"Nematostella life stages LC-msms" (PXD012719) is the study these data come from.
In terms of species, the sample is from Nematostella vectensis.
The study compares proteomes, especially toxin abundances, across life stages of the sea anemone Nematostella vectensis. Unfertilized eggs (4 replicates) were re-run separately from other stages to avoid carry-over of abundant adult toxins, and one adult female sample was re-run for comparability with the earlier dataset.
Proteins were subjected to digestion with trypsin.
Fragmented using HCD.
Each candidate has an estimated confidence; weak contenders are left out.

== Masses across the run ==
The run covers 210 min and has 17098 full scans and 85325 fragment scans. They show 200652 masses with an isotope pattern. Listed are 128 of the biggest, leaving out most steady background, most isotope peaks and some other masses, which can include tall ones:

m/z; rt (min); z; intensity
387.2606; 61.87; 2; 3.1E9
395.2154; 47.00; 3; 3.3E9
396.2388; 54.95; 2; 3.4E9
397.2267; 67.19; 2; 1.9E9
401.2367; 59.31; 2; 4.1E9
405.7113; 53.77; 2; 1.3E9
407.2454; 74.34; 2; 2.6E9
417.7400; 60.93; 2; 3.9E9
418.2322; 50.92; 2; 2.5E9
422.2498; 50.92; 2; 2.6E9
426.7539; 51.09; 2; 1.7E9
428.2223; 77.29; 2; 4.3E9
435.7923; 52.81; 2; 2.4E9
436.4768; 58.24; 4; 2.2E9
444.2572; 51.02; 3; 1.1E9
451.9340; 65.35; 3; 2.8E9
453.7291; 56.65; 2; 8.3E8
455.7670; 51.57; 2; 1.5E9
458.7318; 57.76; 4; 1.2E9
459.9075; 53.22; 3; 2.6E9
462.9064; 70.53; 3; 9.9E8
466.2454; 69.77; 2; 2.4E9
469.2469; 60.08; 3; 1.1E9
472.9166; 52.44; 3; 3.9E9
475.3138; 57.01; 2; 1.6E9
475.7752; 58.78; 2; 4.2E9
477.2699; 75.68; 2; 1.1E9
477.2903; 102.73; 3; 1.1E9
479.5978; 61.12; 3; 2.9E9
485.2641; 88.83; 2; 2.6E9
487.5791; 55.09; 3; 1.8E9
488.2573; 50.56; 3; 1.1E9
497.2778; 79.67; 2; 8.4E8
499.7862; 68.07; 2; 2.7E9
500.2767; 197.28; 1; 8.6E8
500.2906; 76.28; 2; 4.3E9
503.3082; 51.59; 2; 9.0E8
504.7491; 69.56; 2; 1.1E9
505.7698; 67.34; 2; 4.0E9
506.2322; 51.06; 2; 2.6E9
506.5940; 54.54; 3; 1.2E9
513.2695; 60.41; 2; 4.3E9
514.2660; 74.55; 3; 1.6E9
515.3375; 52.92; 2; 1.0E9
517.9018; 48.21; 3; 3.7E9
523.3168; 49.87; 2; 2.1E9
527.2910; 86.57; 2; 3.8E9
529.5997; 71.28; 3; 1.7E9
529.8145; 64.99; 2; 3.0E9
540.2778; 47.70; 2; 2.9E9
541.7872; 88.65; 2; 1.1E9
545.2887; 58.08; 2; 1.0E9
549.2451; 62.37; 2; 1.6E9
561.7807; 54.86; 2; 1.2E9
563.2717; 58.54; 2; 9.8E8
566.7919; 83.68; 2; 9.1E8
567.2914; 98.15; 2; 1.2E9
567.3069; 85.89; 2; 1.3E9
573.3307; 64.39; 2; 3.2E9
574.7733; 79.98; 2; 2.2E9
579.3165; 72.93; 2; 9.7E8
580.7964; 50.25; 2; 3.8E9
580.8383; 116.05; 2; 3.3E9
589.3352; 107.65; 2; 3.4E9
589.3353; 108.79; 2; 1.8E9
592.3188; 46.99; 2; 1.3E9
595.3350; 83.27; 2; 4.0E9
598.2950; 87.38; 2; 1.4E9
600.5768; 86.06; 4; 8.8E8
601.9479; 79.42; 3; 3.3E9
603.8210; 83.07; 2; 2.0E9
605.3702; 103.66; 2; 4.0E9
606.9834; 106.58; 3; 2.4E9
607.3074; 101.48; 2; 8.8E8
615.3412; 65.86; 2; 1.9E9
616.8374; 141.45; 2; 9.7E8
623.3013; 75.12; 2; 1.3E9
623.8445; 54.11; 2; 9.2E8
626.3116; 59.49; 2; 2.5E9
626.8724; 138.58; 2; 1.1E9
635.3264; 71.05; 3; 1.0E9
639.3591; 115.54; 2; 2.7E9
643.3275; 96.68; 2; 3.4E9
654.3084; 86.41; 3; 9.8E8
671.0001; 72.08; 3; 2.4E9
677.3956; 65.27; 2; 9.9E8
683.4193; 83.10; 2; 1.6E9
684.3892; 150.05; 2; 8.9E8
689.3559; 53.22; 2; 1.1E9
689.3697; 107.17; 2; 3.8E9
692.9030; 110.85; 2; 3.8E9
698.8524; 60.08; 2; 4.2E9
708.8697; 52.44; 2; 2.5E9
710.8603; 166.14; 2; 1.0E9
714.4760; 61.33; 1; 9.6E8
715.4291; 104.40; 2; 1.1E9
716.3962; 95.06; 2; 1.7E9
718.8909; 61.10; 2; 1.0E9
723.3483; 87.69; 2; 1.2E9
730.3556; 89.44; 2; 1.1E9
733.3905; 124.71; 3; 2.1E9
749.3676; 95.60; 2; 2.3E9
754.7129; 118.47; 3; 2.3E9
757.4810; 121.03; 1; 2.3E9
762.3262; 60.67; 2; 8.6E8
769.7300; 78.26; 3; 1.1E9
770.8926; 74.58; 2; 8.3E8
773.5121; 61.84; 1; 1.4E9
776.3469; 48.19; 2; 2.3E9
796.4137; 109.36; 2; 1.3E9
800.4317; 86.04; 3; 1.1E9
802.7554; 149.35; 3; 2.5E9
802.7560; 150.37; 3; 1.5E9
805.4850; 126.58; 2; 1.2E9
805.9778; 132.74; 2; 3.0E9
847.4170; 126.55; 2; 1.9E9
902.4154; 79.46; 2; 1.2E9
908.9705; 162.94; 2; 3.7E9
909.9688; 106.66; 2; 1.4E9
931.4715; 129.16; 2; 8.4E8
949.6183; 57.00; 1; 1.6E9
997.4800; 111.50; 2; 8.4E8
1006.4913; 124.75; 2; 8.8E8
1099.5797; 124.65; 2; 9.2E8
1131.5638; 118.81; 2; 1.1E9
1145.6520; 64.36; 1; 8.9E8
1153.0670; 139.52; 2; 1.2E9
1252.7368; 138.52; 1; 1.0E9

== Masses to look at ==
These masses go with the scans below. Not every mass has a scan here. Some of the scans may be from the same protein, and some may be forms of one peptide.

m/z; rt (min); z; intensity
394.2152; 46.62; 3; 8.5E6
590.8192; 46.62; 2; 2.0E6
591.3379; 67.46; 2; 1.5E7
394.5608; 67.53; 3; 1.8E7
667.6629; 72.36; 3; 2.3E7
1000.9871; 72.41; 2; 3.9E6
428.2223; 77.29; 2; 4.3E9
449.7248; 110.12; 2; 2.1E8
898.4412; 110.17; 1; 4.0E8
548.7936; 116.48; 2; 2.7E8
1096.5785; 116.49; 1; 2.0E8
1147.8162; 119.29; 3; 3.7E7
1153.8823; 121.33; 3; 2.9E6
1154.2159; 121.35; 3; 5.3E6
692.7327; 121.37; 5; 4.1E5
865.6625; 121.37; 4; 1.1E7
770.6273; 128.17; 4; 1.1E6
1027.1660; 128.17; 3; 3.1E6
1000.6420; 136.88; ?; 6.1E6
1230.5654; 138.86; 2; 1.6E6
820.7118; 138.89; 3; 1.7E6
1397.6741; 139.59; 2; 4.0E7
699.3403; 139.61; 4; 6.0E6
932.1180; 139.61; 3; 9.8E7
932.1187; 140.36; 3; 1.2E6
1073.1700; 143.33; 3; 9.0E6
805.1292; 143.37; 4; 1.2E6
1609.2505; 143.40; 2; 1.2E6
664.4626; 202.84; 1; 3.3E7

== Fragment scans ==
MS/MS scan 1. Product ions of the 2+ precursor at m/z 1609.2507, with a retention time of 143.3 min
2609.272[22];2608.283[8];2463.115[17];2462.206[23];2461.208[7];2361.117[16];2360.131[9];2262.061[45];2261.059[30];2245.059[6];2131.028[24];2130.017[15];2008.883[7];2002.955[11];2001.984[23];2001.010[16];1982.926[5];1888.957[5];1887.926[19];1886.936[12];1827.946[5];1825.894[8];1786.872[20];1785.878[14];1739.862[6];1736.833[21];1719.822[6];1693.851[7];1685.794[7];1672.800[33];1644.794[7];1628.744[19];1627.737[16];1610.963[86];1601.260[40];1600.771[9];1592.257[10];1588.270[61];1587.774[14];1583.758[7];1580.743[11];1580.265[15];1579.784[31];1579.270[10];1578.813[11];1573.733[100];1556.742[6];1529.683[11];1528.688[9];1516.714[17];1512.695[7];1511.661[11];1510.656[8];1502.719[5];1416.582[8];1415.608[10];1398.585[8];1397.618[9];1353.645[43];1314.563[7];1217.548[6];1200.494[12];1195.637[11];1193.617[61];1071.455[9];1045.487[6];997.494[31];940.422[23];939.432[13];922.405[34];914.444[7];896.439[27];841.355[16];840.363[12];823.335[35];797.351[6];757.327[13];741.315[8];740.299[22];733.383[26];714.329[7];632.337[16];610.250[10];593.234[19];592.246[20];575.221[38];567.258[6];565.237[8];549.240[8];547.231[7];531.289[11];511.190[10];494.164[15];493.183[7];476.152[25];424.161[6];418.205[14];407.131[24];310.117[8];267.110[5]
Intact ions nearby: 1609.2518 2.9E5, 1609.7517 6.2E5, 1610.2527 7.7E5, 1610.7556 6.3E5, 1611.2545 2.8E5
Proposed sequence: [+43.0058]-HENSVFTVMENTLVGYC[+57.0215]PVTYTTLNER (0.90)
Protein: Vitellogenin (NEMVEDRAFT_v1g205229, A7S177)
Fragment matches:
mz,ion
418.205,y3
531.289,y4
632.337,y5
733.383,y6
896.439,y7
997.494,y8
1193.617,y10
1353.645,y11
1516.714,y12
1573.733,y13
1672.800,y14
1785.878,y15
1886.936,y16
2130.017,y18
2261.059,y19
2360.131,y20
310.117,b2
424.161,b3
511.190,b4
757.327,b6
407.131,b3-17
493.183,b4-18
494.164,b4-17
592.246,b5-18
593.234,b5-17
740.299,b6-17
840.363,b7-18
841.355,b7-17
939.432,b8-18
940.422,b8-17
1071.455,b9-17
1200.494,b10-17
1528.688,b13-17
1627.737,b14-17
1529.683,b13-17 isotope
1628.744,b14-17 isotope
1786.872,y15 isotope
1887.926,y16 isotope
2131.028,y18 isotope
2262.061,y19 isotope
2361.117,y20 isotope

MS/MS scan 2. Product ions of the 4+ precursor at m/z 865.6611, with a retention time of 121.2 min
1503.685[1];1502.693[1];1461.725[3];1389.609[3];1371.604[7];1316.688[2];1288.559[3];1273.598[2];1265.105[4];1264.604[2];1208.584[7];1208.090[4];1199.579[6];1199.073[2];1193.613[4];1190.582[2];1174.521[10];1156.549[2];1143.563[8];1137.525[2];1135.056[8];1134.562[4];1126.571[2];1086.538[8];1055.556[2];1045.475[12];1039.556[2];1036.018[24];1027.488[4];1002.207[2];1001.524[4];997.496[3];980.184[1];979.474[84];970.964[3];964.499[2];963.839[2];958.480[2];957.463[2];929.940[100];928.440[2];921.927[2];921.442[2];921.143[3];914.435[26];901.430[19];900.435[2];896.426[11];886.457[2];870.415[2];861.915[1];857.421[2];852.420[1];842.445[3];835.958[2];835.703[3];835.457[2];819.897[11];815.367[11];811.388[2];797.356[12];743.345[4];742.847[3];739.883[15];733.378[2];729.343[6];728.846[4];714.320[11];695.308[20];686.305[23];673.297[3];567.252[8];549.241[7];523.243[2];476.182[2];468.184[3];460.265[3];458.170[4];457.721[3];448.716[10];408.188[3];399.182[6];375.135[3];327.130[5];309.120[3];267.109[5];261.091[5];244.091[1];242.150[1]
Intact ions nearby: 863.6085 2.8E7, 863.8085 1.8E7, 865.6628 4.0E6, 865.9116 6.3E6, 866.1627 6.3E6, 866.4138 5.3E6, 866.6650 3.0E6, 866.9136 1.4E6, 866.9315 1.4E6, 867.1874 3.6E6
Proposed sequence: HENSVFTVMENTLVGYC[+57.0215]PVTYTTLNERER (0.99)
Protein: Vitellogenin (NEMVEDRAFT_v1g205229, A7S177)
Fragment matches:
mz,ion
460.265,y3
739.883,y12(2+)
819.897,y13(2+)
901.430,y14(2+)
929.940,y15(2+)
979.474,y16(2+)
1036.018,y17(2+)
1086.538,y18(2+)
1143.563,y19(2+)
1208.090,y20(2+)
1273.598,y21(2+)
267.109,b2
468.184,b4
567.252,b5
714.320,b6
815.367,b7
408.188,b7(2+)
914.435,b8
457.721,b8(2+)
1045.475,b9
523.243,b9(2+)
1174.521,b10
1288.559,b11
1389.609,b12
695.308,b12(2+)
1502.693,b13
1461.725,y12-17
811.388,y13-17(2+)
970.964,y16-17(2+)
1134.562,y19-18(2+)
1135.056,y19-17(2+)
1199.073,y20-18(2+)
1199.579,y20-17(2+)
549.241,b5-18
797.356,b7-18
399.182,b7-18(2+)
896.426,b8-18
448.716,b8-18(2+)
1371.604,b12-18
686.305,b12-18(2+)
742.847,b13-18(2+)
244.091,internal-EN
261.091,internal-ME
375.135,internal-MEN
476.182,internal-MENT
743.345,b13-18(2+) isotope
1208.584,y20(2+) isotope
1503.685,b13 isotope

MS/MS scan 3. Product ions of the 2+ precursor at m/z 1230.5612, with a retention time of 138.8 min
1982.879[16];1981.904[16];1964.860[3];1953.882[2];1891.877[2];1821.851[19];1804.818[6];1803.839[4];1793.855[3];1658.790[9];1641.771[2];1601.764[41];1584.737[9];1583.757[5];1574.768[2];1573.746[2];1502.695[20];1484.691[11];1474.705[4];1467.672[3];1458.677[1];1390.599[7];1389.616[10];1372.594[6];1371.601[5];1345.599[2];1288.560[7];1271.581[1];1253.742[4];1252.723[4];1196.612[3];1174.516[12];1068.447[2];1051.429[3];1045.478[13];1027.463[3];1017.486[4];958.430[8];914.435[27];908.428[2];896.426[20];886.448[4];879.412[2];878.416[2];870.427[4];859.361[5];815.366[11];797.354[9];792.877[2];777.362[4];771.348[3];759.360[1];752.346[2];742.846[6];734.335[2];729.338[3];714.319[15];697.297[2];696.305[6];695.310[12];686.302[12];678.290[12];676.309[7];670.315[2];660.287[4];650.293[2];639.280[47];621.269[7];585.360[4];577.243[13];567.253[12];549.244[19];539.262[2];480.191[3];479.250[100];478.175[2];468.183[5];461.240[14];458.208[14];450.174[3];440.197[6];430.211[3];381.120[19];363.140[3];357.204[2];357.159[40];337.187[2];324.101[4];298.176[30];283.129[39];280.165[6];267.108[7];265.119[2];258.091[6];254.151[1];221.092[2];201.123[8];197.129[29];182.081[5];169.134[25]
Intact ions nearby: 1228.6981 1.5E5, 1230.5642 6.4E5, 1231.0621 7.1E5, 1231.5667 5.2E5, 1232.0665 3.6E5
Compared with scan 2, the neutral mass is about 999.51 Da lighter. Shared peaks include that scan's b7, b8, b9, b10, b11, b12, b12(2+) and b13.
Proposed sequence: HENSVFTVMENTLVGYC[+57.0215]PVTY (0.99)
Protein: Vitellogenin (NEMVEDRAFT_v1g205229, A7S177)
Fragment matches:
mz,ion
182.081,y1
283.129,y2
479.250,y4
639.280,y5
859.361,y7
958.430,y8
267.108,b2
468.183,b4
567.253,b5
714.319,b6
815.366,b7
914.435,b8
1045.478,b9
1174.516,b10
1288.560,b11
1389.616,b12
695.310,b12(2+)
1502.695,b13
1601.764,b14
1658.790,b15
1821.851,b16
265.119,y2-18
461.240,y4-18
621.269,y5-18
363.140,b3-18
450.174,b4-18
549.244,b5-18
696.305,b6-18
697.297,b6-17
797.354,b7-18
896.426,b8-18
1027.463,b9-18
1371.601,b12-18
1372.594,b12-17
686.302,b12-18(2+)
1484.691,b13-18
742.846,b13-18(2+)
1583.757,b14-18
1584.737,b14-17
792.877,b14-17(2+)
1641.771,b15-17
1803.839,b16-18
1804.818,b16-17
1964.860,b17-17
1017.486,a9
1474.705,a13
1793.855,a16
169.134,internal-PV-28
197.129,internal-PV
201.123,internal-TV
221.092,internal-GY
258.091,internal-C[+57.0215]P
280.165,internal-PVT-18
298.176,internal-PVT
324.101,internal-YC[+57.0215]
357.159,internal-C[+57.0215]PV
381.120,internal-GYC[+57.0215]
458.208,internal-C[+57.0215]PVT
478.175,internal-GYC[+57.0215]P
480.191,internal-VGYC[+57.0215]

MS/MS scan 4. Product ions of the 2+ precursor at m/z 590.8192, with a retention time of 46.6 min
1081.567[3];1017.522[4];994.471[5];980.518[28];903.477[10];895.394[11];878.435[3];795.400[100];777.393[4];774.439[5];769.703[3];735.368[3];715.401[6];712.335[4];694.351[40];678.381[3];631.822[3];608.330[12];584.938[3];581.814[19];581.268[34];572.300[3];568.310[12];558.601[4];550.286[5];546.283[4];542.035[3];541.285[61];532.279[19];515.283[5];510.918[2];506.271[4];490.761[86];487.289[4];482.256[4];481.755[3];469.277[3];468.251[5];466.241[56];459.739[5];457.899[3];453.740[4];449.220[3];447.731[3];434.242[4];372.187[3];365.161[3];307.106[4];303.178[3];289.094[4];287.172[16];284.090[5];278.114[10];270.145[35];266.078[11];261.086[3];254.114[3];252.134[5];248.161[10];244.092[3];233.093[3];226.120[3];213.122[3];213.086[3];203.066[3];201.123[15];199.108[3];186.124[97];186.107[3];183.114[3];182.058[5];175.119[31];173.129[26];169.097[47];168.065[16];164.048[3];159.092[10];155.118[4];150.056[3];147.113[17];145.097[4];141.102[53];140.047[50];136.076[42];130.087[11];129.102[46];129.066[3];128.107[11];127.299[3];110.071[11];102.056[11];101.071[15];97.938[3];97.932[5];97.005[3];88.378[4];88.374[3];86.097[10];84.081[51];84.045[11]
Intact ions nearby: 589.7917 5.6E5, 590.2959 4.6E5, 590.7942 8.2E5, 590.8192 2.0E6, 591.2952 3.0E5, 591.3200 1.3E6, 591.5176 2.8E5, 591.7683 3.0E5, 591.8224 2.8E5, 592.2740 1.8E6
Proposed sequence: VTK[+57.0215]TIDYQR (0.90)
Protein: Vitellogenin (NEMVEDRAFT_v1g205229, A7S177)
Fragment matches:
mz,ion
175.119,y1
303.178,y2
466.241,y3
581.268,y4
694.351,y5
795.400,y6
980.518,y7
490.761,y7(2+)
1081.567,y8
541.285,y8(2+)
201.123,b2
487.289,b4
715.401,b6
449.220,y3-17
777.393,y6-18
481.755,y7-18(2+)
532.279,y8-18(2+)
183.114,b2-18
469.277,b4-18
173.129,a2
581.814,precursor-18(2+)
287.172,internal-TK[+57.0215]
515.283,internal-K[+57.0215]TID
84.045,imm. Q-17
86.097,imm. L/I
101.071,imm. Q
136.076,imm. Y
482.256,y7-18(2+) isotope

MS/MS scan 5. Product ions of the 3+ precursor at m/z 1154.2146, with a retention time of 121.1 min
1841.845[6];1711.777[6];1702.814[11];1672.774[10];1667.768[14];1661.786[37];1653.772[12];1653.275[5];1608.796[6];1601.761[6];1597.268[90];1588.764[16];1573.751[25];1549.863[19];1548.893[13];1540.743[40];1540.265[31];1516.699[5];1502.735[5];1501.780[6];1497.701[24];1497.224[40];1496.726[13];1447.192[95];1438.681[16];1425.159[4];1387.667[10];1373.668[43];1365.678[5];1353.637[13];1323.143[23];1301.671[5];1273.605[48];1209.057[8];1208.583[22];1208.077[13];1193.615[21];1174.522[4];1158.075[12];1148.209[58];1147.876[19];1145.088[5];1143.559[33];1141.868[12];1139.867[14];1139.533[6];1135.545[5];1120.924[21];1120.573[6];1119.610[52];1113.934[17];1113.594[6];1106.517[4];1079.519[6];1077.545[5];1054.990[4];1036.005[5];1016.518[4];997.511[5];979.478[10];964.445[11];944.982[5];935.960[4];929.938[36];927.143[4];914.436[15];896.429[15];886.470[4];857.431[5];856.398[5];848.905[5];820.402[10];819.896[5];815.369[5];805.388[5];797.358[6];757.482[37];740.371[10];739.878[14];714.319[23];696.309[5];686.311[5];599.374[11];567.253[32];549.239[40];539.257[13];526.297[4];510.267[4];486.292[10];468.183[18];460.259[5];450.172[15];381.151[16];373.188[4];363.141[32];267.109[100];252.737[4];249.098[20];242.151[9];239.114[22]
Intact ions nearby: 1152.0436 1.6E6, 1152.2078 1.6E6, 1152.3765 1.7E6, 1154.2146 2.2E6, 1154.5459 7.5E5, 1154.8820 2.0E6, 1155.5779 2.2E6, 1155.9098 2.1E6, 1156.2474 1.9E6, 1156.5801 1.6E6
Proposed sequence: HENSVFTVMENTLVGYC[+57.0215]PVTYTTLNERER picked at isotope +1 (0.99)
Protein: Vitellogenin (NEMVEDRAFT_v1g205229, A7S177)
Fragment matches:
mz,ion
460.259,y3
739.878,y12(2+)
819.896,y13(2+)
929.938,y15(2+)
979.478,y16(2+)
1036.005,y17(2+)
1143.559,y19(2+)
1208.077,y20(2+)
1273.605,y21(2+)
1323.143,y22(2+)
1373.668,y23(2+)
1447.192,y24(2+)
1496.726,y25(2+)
1597.268,y27(2+)
1661.786,y28(2+)
267.109,b2
381.151,b3
468.183,b4
567.253,b5
714.319,b6
815.369,b7
914.436,b8
1174.522,b10
1601.761,b14
686.311,y5-17
1841.845,y15-17
1077.545,y18-18(2+)
1438.681,y24-17(2+)
1588.764,y27-17(2+)
1653.275,y28-17(2+)
249.098,b2-18
363.141,b3-18
450.172,b4-18
549.239,b5-18
696.309,b6-18
797.358,b7-18
896.429,b8-18
239.114,a2
539.257,a5
1147.876,precursor-18(3+)
1148.209,precursor-17(3+)
820.402,y13(2+) isotope
1208.583,y20(2+) isotope
1497.224,y25(2+) isotope
1653.772,y28-17(2+) isotope

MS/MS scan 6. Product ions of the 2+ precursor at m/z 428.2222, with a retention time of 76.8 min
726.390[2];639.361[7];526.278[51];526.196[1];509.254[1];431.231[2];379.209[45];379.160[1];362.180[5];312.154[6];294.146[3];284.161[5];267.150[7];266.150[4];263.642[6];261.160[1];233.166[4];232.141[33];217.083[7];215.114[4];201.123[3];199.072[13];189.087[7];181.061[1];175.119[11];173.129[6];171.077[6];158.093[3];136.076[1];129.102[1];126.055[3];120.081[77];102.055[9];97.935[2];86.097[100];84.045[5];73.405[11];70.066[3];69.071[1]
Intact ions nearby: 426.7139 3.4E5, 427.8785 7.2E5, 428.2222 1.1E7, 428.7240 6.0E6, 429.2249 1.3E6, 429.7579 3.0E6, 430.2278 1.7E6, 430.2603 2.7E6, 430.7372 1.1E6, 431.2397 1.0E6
Proposed sequence: ESIFFGR (0.99)
Protein: Vitellogenin (NEMVEDRAFT_v1g205229, A7S177)
Fragment matches:
mz,ion
175.119,y1
232.141,y2
379.209,y3
526.278,y4
263.642,y4(2+)
639.361,y5
726.390,y6
217.083,b2
158.093,y1-17
215.114,y2-17
362.180,y3-17
509.254,y4-17
199.072,b2-18
312.154,b3-18
102.055,a1
189.087,a2
173.129,internal-SI-28
201.123,internal-SI
233.166,internal-IF-28
261.160,internal-IF
84.045,imm. E-18
86.097,imm. L/I
120.081,imm. F

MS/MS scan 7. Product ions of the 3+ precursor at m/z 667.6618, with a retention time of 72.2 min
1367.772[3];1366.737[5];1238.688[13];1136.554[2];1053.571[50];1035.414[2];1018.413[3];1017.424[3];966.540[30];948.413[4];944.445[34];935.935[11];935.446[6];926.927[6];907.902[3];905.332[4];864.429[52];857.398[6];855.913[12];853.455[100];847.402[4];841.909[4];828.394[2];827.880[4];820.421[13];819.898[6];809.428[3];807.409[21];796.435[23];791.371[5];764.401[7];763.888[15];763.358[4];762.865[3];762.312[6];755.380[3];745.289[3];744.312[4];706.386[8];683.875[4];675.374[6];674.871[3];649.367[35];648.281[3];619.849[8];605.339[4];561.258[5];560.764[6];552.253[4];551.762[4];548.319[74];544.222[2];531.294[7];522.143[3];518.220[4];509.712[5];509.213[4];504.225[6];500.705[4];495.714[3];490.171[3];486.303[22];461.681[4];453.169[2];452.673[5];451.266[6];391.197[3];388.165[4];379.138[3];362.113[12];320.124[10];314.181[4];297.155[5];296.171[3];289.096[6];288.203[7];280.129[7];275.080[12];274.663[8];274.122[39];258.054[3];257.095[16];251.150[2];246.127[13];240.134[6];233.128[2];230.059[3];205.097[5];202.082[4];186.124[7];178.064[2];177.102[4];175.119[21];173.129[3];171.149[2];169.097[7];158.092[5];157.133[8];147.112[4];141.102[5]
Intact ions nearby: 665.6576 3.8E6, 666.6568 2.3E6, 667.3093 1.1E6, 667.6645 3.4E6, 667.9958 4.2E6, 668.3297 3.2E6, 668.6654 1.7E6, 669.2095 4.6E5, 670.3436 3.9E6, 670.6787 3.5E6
Proposed sequence: IC[+57.0215]NSC[+57.0215]QK[+57.0215]SLGFTPYLR (0.90)
Protein: Vitellogenin (NEMVEDRAFT_v1g205229, A7S177)
Fragment matches:
mz,ion
175.119,y1
288.203,y2
451.266,y3
548.319,y4
274.663,y4(2+)
649.367,y5
796.435,y6
853.455,y7
966.540,y8
1053.571,y9
1238.688,y10
619.849,y10(2+)
1366.737,y11
683.875,y11(2+)
763.888,y12(2+)
807.409,y13(2+)
864.429,y14(2+)
944.445,y15(2+)
274.122,b2
388.165,b3
518.220,b8(2+)
857.398,b14(2+)
158.092,y1-17
531.294,y4-17
674.871,y11-18(2+)
755.380,y12-17(2+)
855.913,y14-17(2+)
935.446,y15-18(2+)
935.935,y15-17(2+)
1017.424,b8-18
1018.413,b8-17
509.213,b8-18(2+)
509.712,b8-17(2+)
246.127,a2
177.102,internal-GF-28
202.082,internal-NS
205.097,internal-GF
275.080,internal-C[+57.0215]N
289.096,internal-C[+57.0215]Q
314.181,internal-QK[+57.0215]
362.113,internal-C[+57.0215]NS
490.171,internal-NSC[+57.0215]Q
522.143,internal-C[+57.0215]NSC[+57.0215]

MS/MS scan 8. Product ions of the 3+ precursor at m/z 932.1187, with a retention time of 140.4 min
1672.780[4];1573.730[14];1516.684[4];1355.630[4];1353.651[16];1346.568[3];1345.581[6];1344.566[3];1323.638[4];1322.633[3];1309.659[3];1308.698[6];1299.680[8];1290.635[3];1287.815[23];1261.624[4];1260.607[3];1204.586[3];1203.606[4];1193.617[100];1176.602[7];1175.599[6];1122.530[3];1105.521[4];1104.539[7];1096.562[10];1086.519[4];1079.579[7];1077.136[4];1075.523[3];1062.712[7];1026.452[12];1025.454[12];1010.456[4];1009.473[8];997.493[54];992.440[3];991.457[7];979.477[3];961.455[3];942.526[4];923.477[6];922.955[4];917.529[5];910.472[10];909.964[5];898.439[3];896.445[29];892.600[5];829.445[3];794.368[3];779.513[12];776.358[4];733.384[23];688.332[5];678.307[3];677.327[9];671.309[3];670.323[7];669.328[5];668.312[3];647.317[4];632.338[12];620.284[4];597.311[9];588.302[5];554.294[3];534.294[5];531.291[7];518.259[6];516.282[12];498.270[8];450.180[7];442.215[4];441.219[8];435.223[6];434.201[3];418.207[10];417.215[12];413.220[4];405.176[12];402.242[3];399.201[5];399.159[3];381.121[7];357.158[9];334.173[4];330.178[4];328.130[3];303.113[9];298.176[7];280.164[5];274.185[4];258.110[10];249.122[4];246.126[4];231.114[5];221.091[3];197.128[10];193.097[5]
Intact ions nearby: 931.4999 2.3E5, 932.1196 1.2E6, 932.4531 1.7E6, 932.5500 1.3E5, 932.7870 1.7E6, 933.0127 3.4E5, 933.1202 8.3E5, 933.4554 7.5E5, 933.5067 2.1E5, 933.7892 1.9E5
Relative to scan 1, the neutral mass is about 423.15 Da lighter. Recurring here: scan 1's y6, y7, y8, y10, y11, y12, y13 and y14. Moved by the same mass: that scan's b6 to 334.173 (b3 here).
Proposed sequence: SVFTVMENTLVGYC[+57.0215]PVTYTTLNER (0.99)
Protein: Vitellogenin (NEMVEDRAFT_v1g205229, A7S177)
Fragment matches:
mz,ion
418.207,y3
531.291,y4
632.338,y5
733.384,y6
896.445,y7
997.493,y8
1096.562,y9
1193.617,y10
597.311,y10(2+)
1353.651,y11
677.327,y11(2+)
1516.684,y12
1573.730,y13
1672.780,y14
334.173,b3
435.223,b4
534.294,b5
794.368,b7
1009.473,b9
1122.530,b10
979.477,y8-18
1175.599,y10-18
1176.602,y10-17
588.302,y10-18(2+)
668.312,y11-18(2+)
417.215,b4-18
516.282,b5-18
647.317,b6-18
776.358,b7-18
991.457,b9-18
992.440,b9-17
1104.539,b10-18
1105.521,b10-17
1203.606,b11-18
1204.586,b11-17
1260.607,b12-18
1261.624,b12-17
193.097,internal-GY-28
197.128,internal-PV
221.091,internal-GY
231.114,internal-VM
249.122,internal-FT
280.164,internal-PVT-18
298.176,internal-PVT
357.158,internal-C[+57.0215]PV
381.121,internal-GYC[+57.0215]

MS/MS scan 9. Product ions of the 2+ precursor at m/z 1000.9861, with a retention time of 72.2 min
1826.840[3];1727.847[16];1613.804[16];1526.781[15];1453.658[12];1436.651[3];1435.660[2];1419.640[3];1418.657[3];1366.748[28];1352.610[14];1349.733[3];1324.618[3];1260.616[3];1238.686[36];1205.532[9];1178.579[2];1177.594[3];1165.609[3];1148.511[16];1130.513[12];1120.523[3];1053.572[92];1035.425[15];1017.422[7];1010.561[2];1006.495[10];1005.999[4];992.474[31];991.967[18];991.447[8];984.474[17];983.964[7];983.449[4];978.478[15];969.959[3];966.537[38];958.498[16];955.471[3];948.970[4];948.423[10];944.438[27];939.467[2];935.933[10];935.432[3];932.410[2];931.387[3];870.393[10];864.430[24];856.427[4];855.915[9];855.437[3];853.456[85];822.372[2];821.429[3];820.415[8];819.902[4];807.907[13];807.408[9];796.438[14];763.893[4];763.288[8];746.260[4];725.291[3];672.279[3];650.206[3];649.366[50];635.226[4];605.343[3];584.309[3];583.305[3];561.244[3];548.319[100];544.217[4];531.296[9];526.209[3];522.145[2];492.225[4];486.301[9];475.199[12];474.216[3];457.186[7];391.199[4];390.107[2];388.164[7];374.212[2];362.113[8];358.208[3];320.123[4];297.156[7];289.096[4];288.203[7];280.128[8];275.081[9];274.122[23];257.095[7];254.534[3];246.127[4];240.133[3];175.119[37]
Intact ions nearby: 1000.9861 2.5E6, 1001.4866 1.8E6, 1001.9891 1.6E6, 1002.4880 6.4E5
Same neutral mass as scan 7, in a different charge state and at about the same time. Shared peaks include scan 7's y8, y9, y10, y11, y12(2+), y13(2+), y14(2+) and y15(2+).
Proposed sequence: IC[+57.0215]NSC[+57.0215]QK[+57.0215]SLGFTPYLR (0.90)
Protein: Vitellogenin (NEMVEDRAFT_v1g205229, A7S177)
Fragment matches:
mz,ion
175.119,y1
288.203,y2
548.319,y4
649.366,y5
796.438,y6
853.456,y7
966.537,y8
1053.572,y9
1238.686,y10
1366.748,y11
1526.781,y12
763.893,y12(2+)
1613.804,y13
807.408,y13(2+)
1727.847,y14
864.430,y14(2+)
944.438,y15(2+)
274.122,b2
388.164,b3
475.199,b4
635.226,b5
763.288,b6
1035.425,b8
1148.511,b9
1205.532,b10
1352.610,b11
1453.658,b12
1826.840,b15
531.296,y4-17
1349.733,y11-17
855.915,y14-17(2+)
935.432,y15-18(2+)
935.933,y15-17(2+)
457.186,b4-18
746.260,b6-17
931.387,b7-17
1017.422,b8-18
1130.513,b9-18
1435.660,b12-18
246.127,a2
1120.523,a9
1324.618,a11
992.474,precursor-17(2+)
275.081,internal-C[+57.0215]N
289.096,internal-C[+57.0215]Q
362.113,internal-C[+57.0215]NS
522.145,internal-C[+57.0215]NSC[+57.0215]
561.244,internal-SC[+57.0215]QK[+57.0215]
807.907,y13(2+) isotope

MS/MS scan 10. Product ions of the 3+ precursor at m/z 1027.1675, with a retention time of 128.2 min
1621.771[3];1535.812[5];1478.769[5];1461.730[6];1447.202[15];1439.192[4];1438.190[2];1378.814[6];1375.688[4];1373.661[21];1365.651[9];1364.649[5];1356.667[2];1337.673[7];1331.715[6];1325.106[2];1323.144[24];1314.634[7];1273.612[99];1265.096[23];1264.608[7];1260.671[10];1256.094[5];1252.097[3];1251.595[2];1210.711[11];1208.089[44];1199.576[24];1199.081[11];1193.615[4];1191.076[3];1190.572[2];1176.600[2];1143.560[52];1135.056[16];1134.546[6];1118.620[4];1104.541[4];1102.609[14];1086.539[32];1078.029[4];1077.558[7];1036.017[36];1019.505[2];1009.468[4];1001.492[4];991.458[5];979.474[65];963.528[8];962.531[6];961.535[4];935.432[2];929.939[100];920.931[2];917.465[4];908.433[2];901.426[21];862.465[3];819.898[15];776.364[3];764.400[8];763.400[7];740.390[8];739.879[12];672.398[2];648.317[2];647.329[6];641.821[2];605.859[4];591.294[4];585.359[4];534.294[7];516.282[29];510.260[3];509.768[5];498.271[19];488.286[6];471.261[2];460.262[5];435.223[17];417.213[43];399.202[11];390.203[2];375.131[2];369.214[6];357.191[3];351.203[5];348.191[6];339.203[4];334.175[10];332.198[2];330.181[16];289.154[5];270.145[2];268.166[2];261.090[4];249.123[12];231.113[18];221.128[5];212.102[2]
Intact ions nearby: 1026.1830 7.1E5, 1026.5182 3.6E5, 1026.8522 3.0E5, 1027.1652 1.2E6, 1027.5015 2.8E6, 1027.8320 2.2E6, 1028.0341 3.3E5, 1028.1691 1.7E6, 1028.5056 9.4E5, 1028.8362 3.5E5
Relative to scan 8, the neutral mass is about 285.15 Da heavier. Recurring here: scan 8's b3, b4, b5 and b9. Shifted by that mass, divided by the ion's charge: that scan's y5 to 917.465 (y7 here), y10 to 1478.769 (y12 here), y10(2+) to 739.879 (y12(2+) here), y11(2+) to 819.898 (y13(2+) here).
Proposed sequence: SVFTVMENTLVGYC[+57.0215]PVTYTTLNERER (0.99)
Protein: Vitellogenin (NEMVEDRAFT_v1g205229, A7S177)
Fragment matches:
mz,ion
460.262,y3
917.465,y7
509.768,y8(2+)
591.294,y9(2+)
641.821,y10(2+)
1478.769,y12
739.879,y12(2+)
819.898,y13(2+)
901.426,y14(2+)
929.939,y15(2+)
979.474,y16(2+)
1036.017,y17(2+)
1086.539,y18(2+)
1143.560,y19(2+)
1208.089,y20(2+)
1273.612,y21(2+)
1323.144,y22(2+)
1373.661,y23(2+)
1447.202,y24(2+)
334.175,b3
435.223,b4
534.294,b5
1009.468,b9
1001.492,y8-17
1264.608,y10-18
1461.730,y12-17
1621.771,y13-17
920.931,y15-18(2+)
1078.029,y18-17(2+)
1134.546,y19-18(2+)
1135.056,y19-17(2+)
1199.081,y20-18(2+)
1199.576,y20-17(2+)
1265.096,y21-17(2+)
1314.634,y22-17(2+)
1364.649,y23-18(2+)
1438.190,y24-18(2+)
417.213,b4-18
516.282,b5-18
647.329,b6-18
776.364,b7-18
991.458,b9-18
1104.541,b10-18
221.128,internal-FT-28
231.113,internal-FT-18
249.123,internal-FT
261.090,internal-ME
330.181,internal-VFT-18
348.191,internal-VFT
375.131,internal-MEN

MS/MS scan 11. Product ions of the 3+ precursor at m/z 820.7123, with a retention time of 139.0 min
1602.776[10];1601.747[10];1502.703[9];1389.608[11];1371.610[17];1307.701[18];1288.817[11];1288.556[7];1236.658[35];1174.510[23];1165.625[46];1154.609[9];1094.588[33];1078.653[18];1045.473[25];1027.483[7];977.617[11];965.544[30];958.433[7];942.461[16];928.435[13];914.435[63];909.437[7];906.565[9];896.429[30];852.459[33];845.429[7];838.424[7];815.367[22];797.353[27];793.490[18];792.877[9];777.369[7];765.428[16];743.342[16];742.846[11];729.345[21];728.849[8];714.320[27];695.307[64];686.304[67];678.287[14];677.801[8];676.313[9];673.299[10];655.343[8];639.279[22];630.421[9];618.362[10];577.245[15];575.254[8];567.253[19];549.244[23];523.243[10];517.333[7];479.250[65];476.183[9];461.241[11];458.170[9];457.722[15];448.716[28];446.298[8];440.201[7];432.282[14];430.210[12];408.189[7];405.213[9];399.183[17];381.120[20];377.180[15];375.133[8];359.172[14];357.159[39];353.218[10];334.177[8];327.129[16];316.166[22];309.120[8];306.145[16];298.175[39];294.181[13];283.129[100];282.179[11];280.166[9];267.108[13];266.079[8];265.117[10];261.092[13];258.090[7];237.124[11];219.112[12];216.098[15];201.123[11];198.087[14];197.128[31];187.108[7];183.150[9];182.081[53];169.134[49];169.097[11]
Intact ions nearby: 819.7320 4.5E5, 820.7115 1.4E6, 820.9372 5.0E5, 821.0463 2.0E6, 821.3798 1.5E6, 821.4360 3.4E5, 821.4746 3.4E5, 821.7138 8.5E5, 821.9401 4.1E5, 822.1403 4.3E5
The same neutral mass as scan 3, at another charge and at about the same time. Shared peaks include that scan's b12(2+), b13, b14, y1, y2, y4, y5 and y8.
Proposed sequence: HENSVFTVMENTLVGYC[+57.0215]PVTY (0.99)
Protein: Vitellogenin (NEMVEDRAFT_v1g205229, A7S177)
Fragment matches:
mz,ion
182.081,y1
283.129,y2
479.250,y4
639.279,y5
958.433,y8
267.108,b2
567.253,b5
714.320,b6
815.367,b7
408.189,b7(2+)
914.435,b8
457.722,b8(2+)
1045.473,b9
523.243,b9(2+)
1174.510,b10
1288.556,b11
1389.608,b12
695.307,b12(2+)
1502.703,b13
1601.747,b14
265.117,y2-18
461.241,y4-18
549.244,b5-18
797.353,b7-18
399.183,b7-18(2+)
896.429,b8-18
448.716,b8-18(2+)
1371.610,b12-18
686.304,b12-18(2+)
742.846,b13-18(2+)
743.342,b13-17(2+)
792.877,b14-17(2+)
169.097,internal-SV-18
169.134,internal-PV-28
187.108,internal-SV
197.128,internal-PV
198.087,internal-NT-18
201.123,internal-TV
216.098,internal-NT
258.090,internal-C[+57.0215]P
261.092,internal-ME
280.166,internal-PVT-18
298.175,internal-PVT
316.166,internal-SVF-18
334.177,internal-SVF
357.159,internal-C[+57.0215]PV
375.133,internal-MEN
381.120,internal-GYC[+57.0215]
476.183,internal-MENT

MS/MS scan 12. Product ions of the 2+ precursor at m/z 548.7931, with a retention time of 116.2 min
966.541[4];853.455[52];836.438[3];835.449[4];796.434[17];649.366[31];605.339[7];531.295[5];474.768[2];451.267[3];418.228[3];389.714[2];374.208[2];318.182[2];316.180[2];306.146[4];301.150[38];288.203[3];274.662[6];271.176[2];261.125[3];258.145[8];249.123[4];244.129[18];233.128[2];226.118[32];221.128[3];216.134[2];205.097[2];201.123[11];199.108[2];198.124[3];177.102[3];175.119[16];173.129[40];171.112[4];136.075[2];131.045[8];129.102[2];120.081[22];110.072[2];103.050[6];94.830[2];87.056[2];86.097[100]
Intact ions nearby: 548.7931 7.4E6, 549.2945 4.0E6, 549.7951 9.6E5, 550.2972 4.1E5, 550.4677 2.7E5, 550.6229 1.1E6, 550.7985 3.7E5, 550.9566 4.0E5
Against scan 9, this peptide measures about 904.39 Da lighter. Shared peaks include scan 9's y1, y2, y5, y6, y7 and y8. Shifted by that mass: scan 9's b9 to 244.129 (b2 here), b10 to 301.150 (b3 here).
Proposed sequence: [+43.0058]-SLGFTPYLR (0.90)
Protein: Vitellogenin (NEMVEDRAFT_v1g205229, A7S177)
Fragment matches:
mz,ion
175.119,y1
288.203,y2
451.267,y3
274.662,y4(2+)
649.366,y5
796.434,y6
853.455,y7
966.541,y8
131.045,b1
244.129,b2
301.150,b3
271.176,y2-17
531.295,y4-17
316.180,y5-18(2+)
389.714,y6-18(2+)
835.449,y7-18
836.438,y7-17
418.228,y7-18(2+)
474.768,y8-18(2+)
226.118,b2-18
103.050,a1
216.134,a2
171.112,internal-LG
177.102,internal-GF-28
199.108,internal-TP
205.097,internal-GF
221.128,internal-FT-28
233.128,internal-PY-28
249.123,internal-FT
261.125,internal-PY
306.146,internal-GFT
318.182,internal-LGF
374.208,internal-PYL
86.097,imm. L/I
120.081,imm. F
136.075,imm. Y

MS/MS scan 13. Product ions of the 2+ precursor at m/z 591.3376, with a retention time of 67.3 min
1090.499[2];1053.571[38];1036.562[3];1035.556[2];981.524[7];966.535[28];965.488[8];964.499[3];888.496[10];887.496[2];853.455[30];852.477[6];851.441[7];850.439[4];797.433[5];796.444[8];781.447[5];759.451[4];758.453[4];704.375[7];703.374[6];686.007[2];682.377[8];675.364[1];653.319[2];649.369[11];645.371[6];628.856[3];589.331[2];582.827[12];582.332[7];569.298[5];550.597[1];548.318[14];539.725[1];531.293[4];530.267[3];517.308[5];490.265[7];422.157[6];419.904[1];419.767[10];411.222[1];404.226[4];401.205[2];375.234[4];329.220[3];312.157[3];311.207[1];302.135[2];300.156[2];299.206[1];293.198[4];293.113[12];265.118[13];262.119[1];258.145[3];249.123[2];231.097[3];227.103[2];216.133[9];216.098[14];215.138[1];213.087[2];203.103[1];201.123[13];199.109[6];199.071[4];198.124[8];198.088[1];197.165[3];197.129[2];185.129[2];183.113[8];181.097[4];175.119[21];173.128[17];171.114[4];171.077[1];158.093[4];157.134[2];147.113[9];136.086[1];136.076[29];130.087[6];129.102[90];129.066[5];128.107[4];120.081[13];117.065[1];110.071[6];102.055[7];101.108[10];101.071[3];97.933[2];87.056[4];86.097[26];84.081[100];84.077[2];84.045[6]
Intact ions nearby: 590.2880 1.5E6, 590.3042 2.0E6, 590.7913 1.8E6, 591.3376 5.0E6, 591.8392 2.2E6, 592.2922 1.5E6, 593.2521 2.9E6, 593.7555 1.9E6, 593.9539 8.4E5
Relative to scan 9, this peptide measures about 819.30 Da lighter. The peaks in common include scan 9's y1, y4, y5, y6, y7, y8 and y9. Shifted by that mass: scan 9's b8 to 216.133 (b2 here), b9 to 329.220 (b3 here).
Proposed sequence: KSLGFTPYLR (0.99)
Protein: Vitellogenin (NEMVEDRAFT_v1g205229, A7S177)
Fragment matches:
mz,ion
175.119,y1
548.318,y4
649.369,y5
796.444,y6
853.455,y7
966.535,y8
1053.571,y9
216.133,b2
329.220,b3
158.093,y1-17
531.293,y4-17
1035.556,y9-18
1036.562,y9-17
198.124,b2-18
199.109,b2-17
311.207,b3-18
101.108,a1
582.332,precursor-18(2+)
582.827,precursor-17(2+)
258.145,internal-SLG
84.081,imm. K-17
86.097,imm. L/I
120.081,imm. F
136.076,imm. Y

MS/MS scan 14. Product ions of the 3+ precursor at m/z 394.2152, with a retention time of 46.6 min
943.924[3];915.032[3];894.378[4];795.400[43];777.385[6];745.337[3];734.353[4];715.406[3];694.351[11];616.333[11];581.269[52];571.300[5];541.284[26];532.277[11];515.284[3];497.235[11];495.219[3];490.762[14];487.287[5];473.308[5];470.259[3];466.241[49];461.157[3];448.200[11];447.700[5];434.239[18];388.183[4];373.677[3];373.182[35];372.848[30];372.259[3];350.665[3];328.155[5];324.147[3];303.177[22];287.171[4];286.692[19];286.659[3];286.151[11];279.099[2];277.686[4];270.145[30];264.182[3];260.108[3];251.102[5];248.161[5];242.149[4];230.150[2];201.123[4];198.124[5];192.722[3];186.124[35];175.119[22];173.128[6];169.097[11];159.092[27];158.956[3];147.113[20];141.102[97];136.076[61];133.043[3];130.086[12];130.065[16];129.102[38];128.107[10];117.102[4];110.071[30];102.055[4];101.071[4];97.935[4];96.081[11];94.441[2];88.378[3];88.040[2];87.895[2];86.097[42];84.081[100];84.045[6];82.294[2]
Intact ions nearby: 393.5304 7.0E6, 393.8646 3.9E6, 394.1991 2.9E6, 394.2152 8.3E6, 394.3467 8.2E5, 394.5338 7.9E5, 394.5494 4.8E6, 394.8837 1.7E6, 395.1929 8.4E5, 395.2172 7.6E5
The same neutral mass as scan 4, in a different charge state and at about the same time. Recurring here: scan 4's y1, y2, y3, y4, y5, y6, y7(2+) and y8(2+).
Proposed sequence: VTK[+57.0215]TIDYQR (0.90)
Protein: Vitellogenin (NEMVEDRAFT_v1g205229, A7S177)
Fragment matches:
mz,ion
175.119,y1
303.177,y2
466.241,y3
581.269,y4
694.351,y5
795.400,y6
490.762,y7(2+)
541.284,y8(2+)
201.123,b2
487.287,b4
715.406,b6
286.151,y2-17
777.385,y6-18
532.277,y8-18(2+)
470.259,b4-17
173.128,a2
515.284,internal-K[+57.0215]TID
84.045,imm. Q-17
86.097,imm. L/I
88.040,imm. D
101.071,imm. Q
136.076,imm. Y

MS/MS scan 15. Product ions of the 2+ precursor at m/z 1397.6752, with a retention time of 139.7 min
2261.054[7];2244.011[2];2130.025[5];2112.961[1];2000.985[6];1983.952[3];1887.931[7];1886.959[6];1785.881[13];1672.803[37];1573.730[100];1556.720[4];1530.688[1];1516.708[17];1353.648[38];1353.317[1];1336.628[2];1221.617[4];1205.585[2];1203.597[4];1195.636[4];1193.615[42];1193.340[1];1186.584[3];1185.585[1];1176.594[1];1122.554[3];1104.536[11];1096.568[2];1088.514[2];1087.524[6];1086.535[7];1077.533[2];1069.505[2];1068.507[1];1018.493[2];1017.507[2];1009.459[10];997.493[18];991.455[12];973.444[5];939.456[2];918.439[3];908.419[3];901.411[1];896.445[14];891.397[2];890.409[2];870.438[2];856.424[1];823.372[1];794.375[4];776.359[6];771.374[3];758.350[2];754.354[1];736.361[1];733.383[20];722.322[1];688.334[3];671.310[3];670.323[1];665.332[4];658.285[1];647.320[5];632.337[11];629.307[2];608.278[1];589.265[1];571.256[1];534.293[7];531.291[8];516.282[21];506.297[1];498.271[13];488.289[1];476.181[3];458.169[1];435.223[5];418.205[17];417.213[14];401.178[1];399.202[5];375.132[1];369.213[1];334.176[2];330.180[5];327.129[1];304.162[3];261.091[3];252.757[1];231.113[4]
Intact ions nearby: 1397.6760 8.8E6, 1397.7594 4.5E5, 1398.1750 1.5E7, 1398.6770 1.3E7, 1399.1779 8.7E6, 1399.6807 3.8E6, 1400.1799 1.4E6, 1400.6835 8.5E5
Same neutral mass as scan 8, in a different charge state. The peaks in common include that scan's y7, y8, y9, y10, y11, y12, y13 and y14.
Proposed sequence: SVFTVMENTLVGYC[+57.0215]PVTYTTLNER (0.99)
Protein: Vitellogenin (NEMVEDRAFT_v1g205229, A7S177)
Fragment matches:
mz,ion
304.162,y2
418.205,y3
531.291,y4
632.337,y5
733.383,y6
896.445,y7
997.493,y8
1096.568,y9
1193.615,y10
1353.648,y11
1516.708,y12
1573.730,y13
1672.803,y14
1785.881,y15
2000.985,y17
2130.025,y18
2261.054,y19
334.176,b3
435.223,b4
534.293,b5
665.332,b6
794.375,b7
908.419,b8
1009.459,b9
1122.554,b10
1221.617,b11
401.178,y3-17
1176.594,y10-17
1336.628,y11-17
1556.720,y13-17
1983.952,y17-17
2244.011,y19-17
417.213,b4-18
516.282,b5-18
647.320,b6-18
776.359,b7-18
890.409,b8-18
891.397,b8-17
991.455,b9-18
1104.536,b10-18
1203.597,b11-18
506.297,a5
261.091,internal-ME
375.132,internal-MEN
476.181,internal-MENT

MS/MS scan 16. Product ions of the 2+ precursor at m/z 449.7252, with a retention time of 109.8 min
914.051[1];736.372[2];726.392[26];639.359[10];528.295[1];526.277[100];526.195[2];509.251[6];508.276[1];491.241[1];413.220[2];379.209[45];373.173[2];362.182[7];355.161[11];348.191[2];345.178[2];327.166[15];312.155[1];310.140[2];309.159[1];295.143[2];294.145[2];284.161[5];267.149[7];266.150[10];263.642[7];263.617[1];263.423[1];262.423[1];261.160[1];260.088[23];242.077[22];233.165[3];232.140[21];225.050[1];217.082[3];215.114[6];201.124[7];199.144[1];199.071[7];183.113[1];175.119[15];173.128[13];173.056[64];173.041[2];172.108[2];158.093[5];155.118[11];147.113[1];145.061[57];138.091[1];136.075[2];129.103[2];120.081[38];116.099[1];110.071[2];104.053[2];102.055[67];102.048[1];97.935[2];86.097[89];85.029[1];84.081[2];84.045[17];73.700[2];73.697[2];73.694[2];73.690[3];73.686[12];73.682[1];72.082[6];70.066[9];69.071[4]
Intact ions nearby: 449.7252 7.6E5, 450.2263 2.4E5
Against scan 6, the neutral mass is about 43.01 Da heavier. The peaks in common include that scan's y1, y2, y3, y4, y4(2+), y5 and y6. Shifted by that mass: scan 6's b2 to 260.088.
Proposed sequence: [+43.0058]-ESIFFGR (0.90)
Protein: Vitellogenin (NEMVEDRAFT_v1g205229, A7S177)
Fragment matches:
mz,ion
175.119,y1
232.140,y2
379.209,y3
526.277,y4
263.642,y4(2+)
639.359,y5
726.392,y6
173.056,b1
260.088,b2
373.173,b3
158.093,y1-17
215.114,y2-17
362.182,y3-17
509.251,y4-17
242.077,b2-18
355.161,b3-18
145.061,a1
345.178,a3
173.128,internal-SI-28
183.113,internal-SI-18
201.124,internal-SI
233.165,internal-IF-28
261.160,internal-IF
267.149,internal-FF-28
295.143,internal-FF
348.191,internal-SIF
84.045,imm. E-18
86.097,imm. L/I
102.055,imm. E
120.081,imm. F

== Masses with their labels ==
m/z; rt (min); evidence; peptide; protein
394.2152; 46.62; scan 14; VTK[+57.0215]TIDYQR; Vitellogenin (A7S177)
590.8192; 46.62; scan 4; VTK[+57.0215]TIDYQR; Vitellogenin (A7S177)
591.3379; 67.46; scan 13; KSLGFTPYLR; Vitellogenin (A7S177)
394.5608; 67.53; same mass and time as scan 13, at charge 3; KSLGFTPYLR; Vitellogenin (A7S177)
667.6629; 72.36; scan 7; IC[+57.0215]NSC[+57.0215]QK[+57.0215]SLGFTPYLR; Vitellogenin (A7S177)
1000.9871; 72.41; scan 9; IC[+57.0215]NSC[+57.0215]QK[+57.0215]SLGFTPYLR; Vitellogenin (A7S177)
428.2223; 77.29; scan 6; ESIFFGR; Vitellogenin (A7S177)
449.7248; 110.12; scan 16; [+43.0058]-ESIFFGR; Vitellogenin (A7S177)
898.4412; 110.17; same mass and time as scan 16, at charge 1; [+43.0058]-ESIFFGR; Vitellogenin (A7S177)
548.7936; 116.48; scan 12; [+43.0058]-SLGFTPYLR; Vitellogenin (A7S177)
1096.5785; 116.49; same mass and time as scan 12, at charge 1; [+43.0058]-SLGFTPYLR; Vitellogenin (A7S177)
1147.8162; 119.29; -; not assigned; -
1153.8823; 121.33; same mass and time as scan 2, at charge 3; HENSVFTVMENTLVGYC[+57.0215]PVTYTTLNERER; Vitellogenin (A7S177)
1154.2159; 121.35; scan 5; HENSVFTVMENTLVGYC[+57.0215]PVTYTTLNERER picked at isotope +1; Vitellogenin (A7S177)
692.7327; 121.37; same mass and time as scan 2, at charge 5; HENSVFTVMENTLVGYC[+57.0215]PVTYTTLNERER; Vitellogenin (A7S177)
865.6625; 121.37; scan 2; HENSVFTVMENTLVGYC[+57.0215]PVTYTTLNERER; Vitellogenin (A7S177)
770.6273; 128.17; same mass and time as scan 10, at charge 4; SVFTVMENTLVGYC[+57.0215]PVTYTTLNERER; Vitellogenin (A7S177)
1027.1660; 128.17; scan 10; SVFTVMENTLVGYC[+57.0215]PVTYTTLNERER; Vitellogenin (A7S177)
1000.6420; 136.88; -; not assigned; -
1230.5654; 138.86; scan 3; HENSVFTVMENTLVGYC[+57.0215]PVTY; Vitellogenin (A7S177)
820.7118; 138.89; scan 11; HENSVFTVMENTLVGYC[+57.0215]PVTY; Vitellogenin (A7S177)
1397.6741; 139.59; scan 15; SVFTVMENTLVGYC[+57.0215]PVTYTTLNER; Vitellogenin (A7S177)
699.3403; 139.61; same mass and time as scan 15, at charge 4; SVFTVMENTLVGYC[+57.0215]PVTYTTLNER; Vitellogenin (A7S177)
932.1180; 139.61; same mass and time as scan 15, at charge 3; SVFTVMENTLVGYC[+57.0215]PVTYTTLNER; Vitellogenin (A7S177)
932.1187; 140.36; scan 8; SVFTVMENTLVGYC[+57.0215]PVTYTTLNER; Vitellogenin (A7S177)
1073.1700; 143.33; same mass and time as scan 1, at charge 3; [+43.0058]-HENSVFTVMENTLVGYC[+57.0215]PVTYTTLNER; Vitellogenin (A7S177)
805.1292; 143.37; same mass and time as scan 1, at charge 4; [+43.0058]-HENSVFTVMENTLVGYC[+57.0215]PVTYTTLNER; Vitellogenin (A7S177)
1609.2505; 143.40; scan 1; [+43.0058]-HENSVFTVMENTLVGYC[+57.0215]PVTYTTLNER; Vitellogenin (A7S177)
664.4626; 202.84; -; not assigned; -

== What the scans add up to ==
- Scans 1, 2, 3, 4, 5, 6, 7, 8, 9, 10, 11, 12, 13, 14, 15 and 16: 10 peptides of Vitellogenin (NEMVEDRAFT_v1g205229, A7S177). These scans cover residues 219-247, 255-263 and 272-294 of its 1488 residues.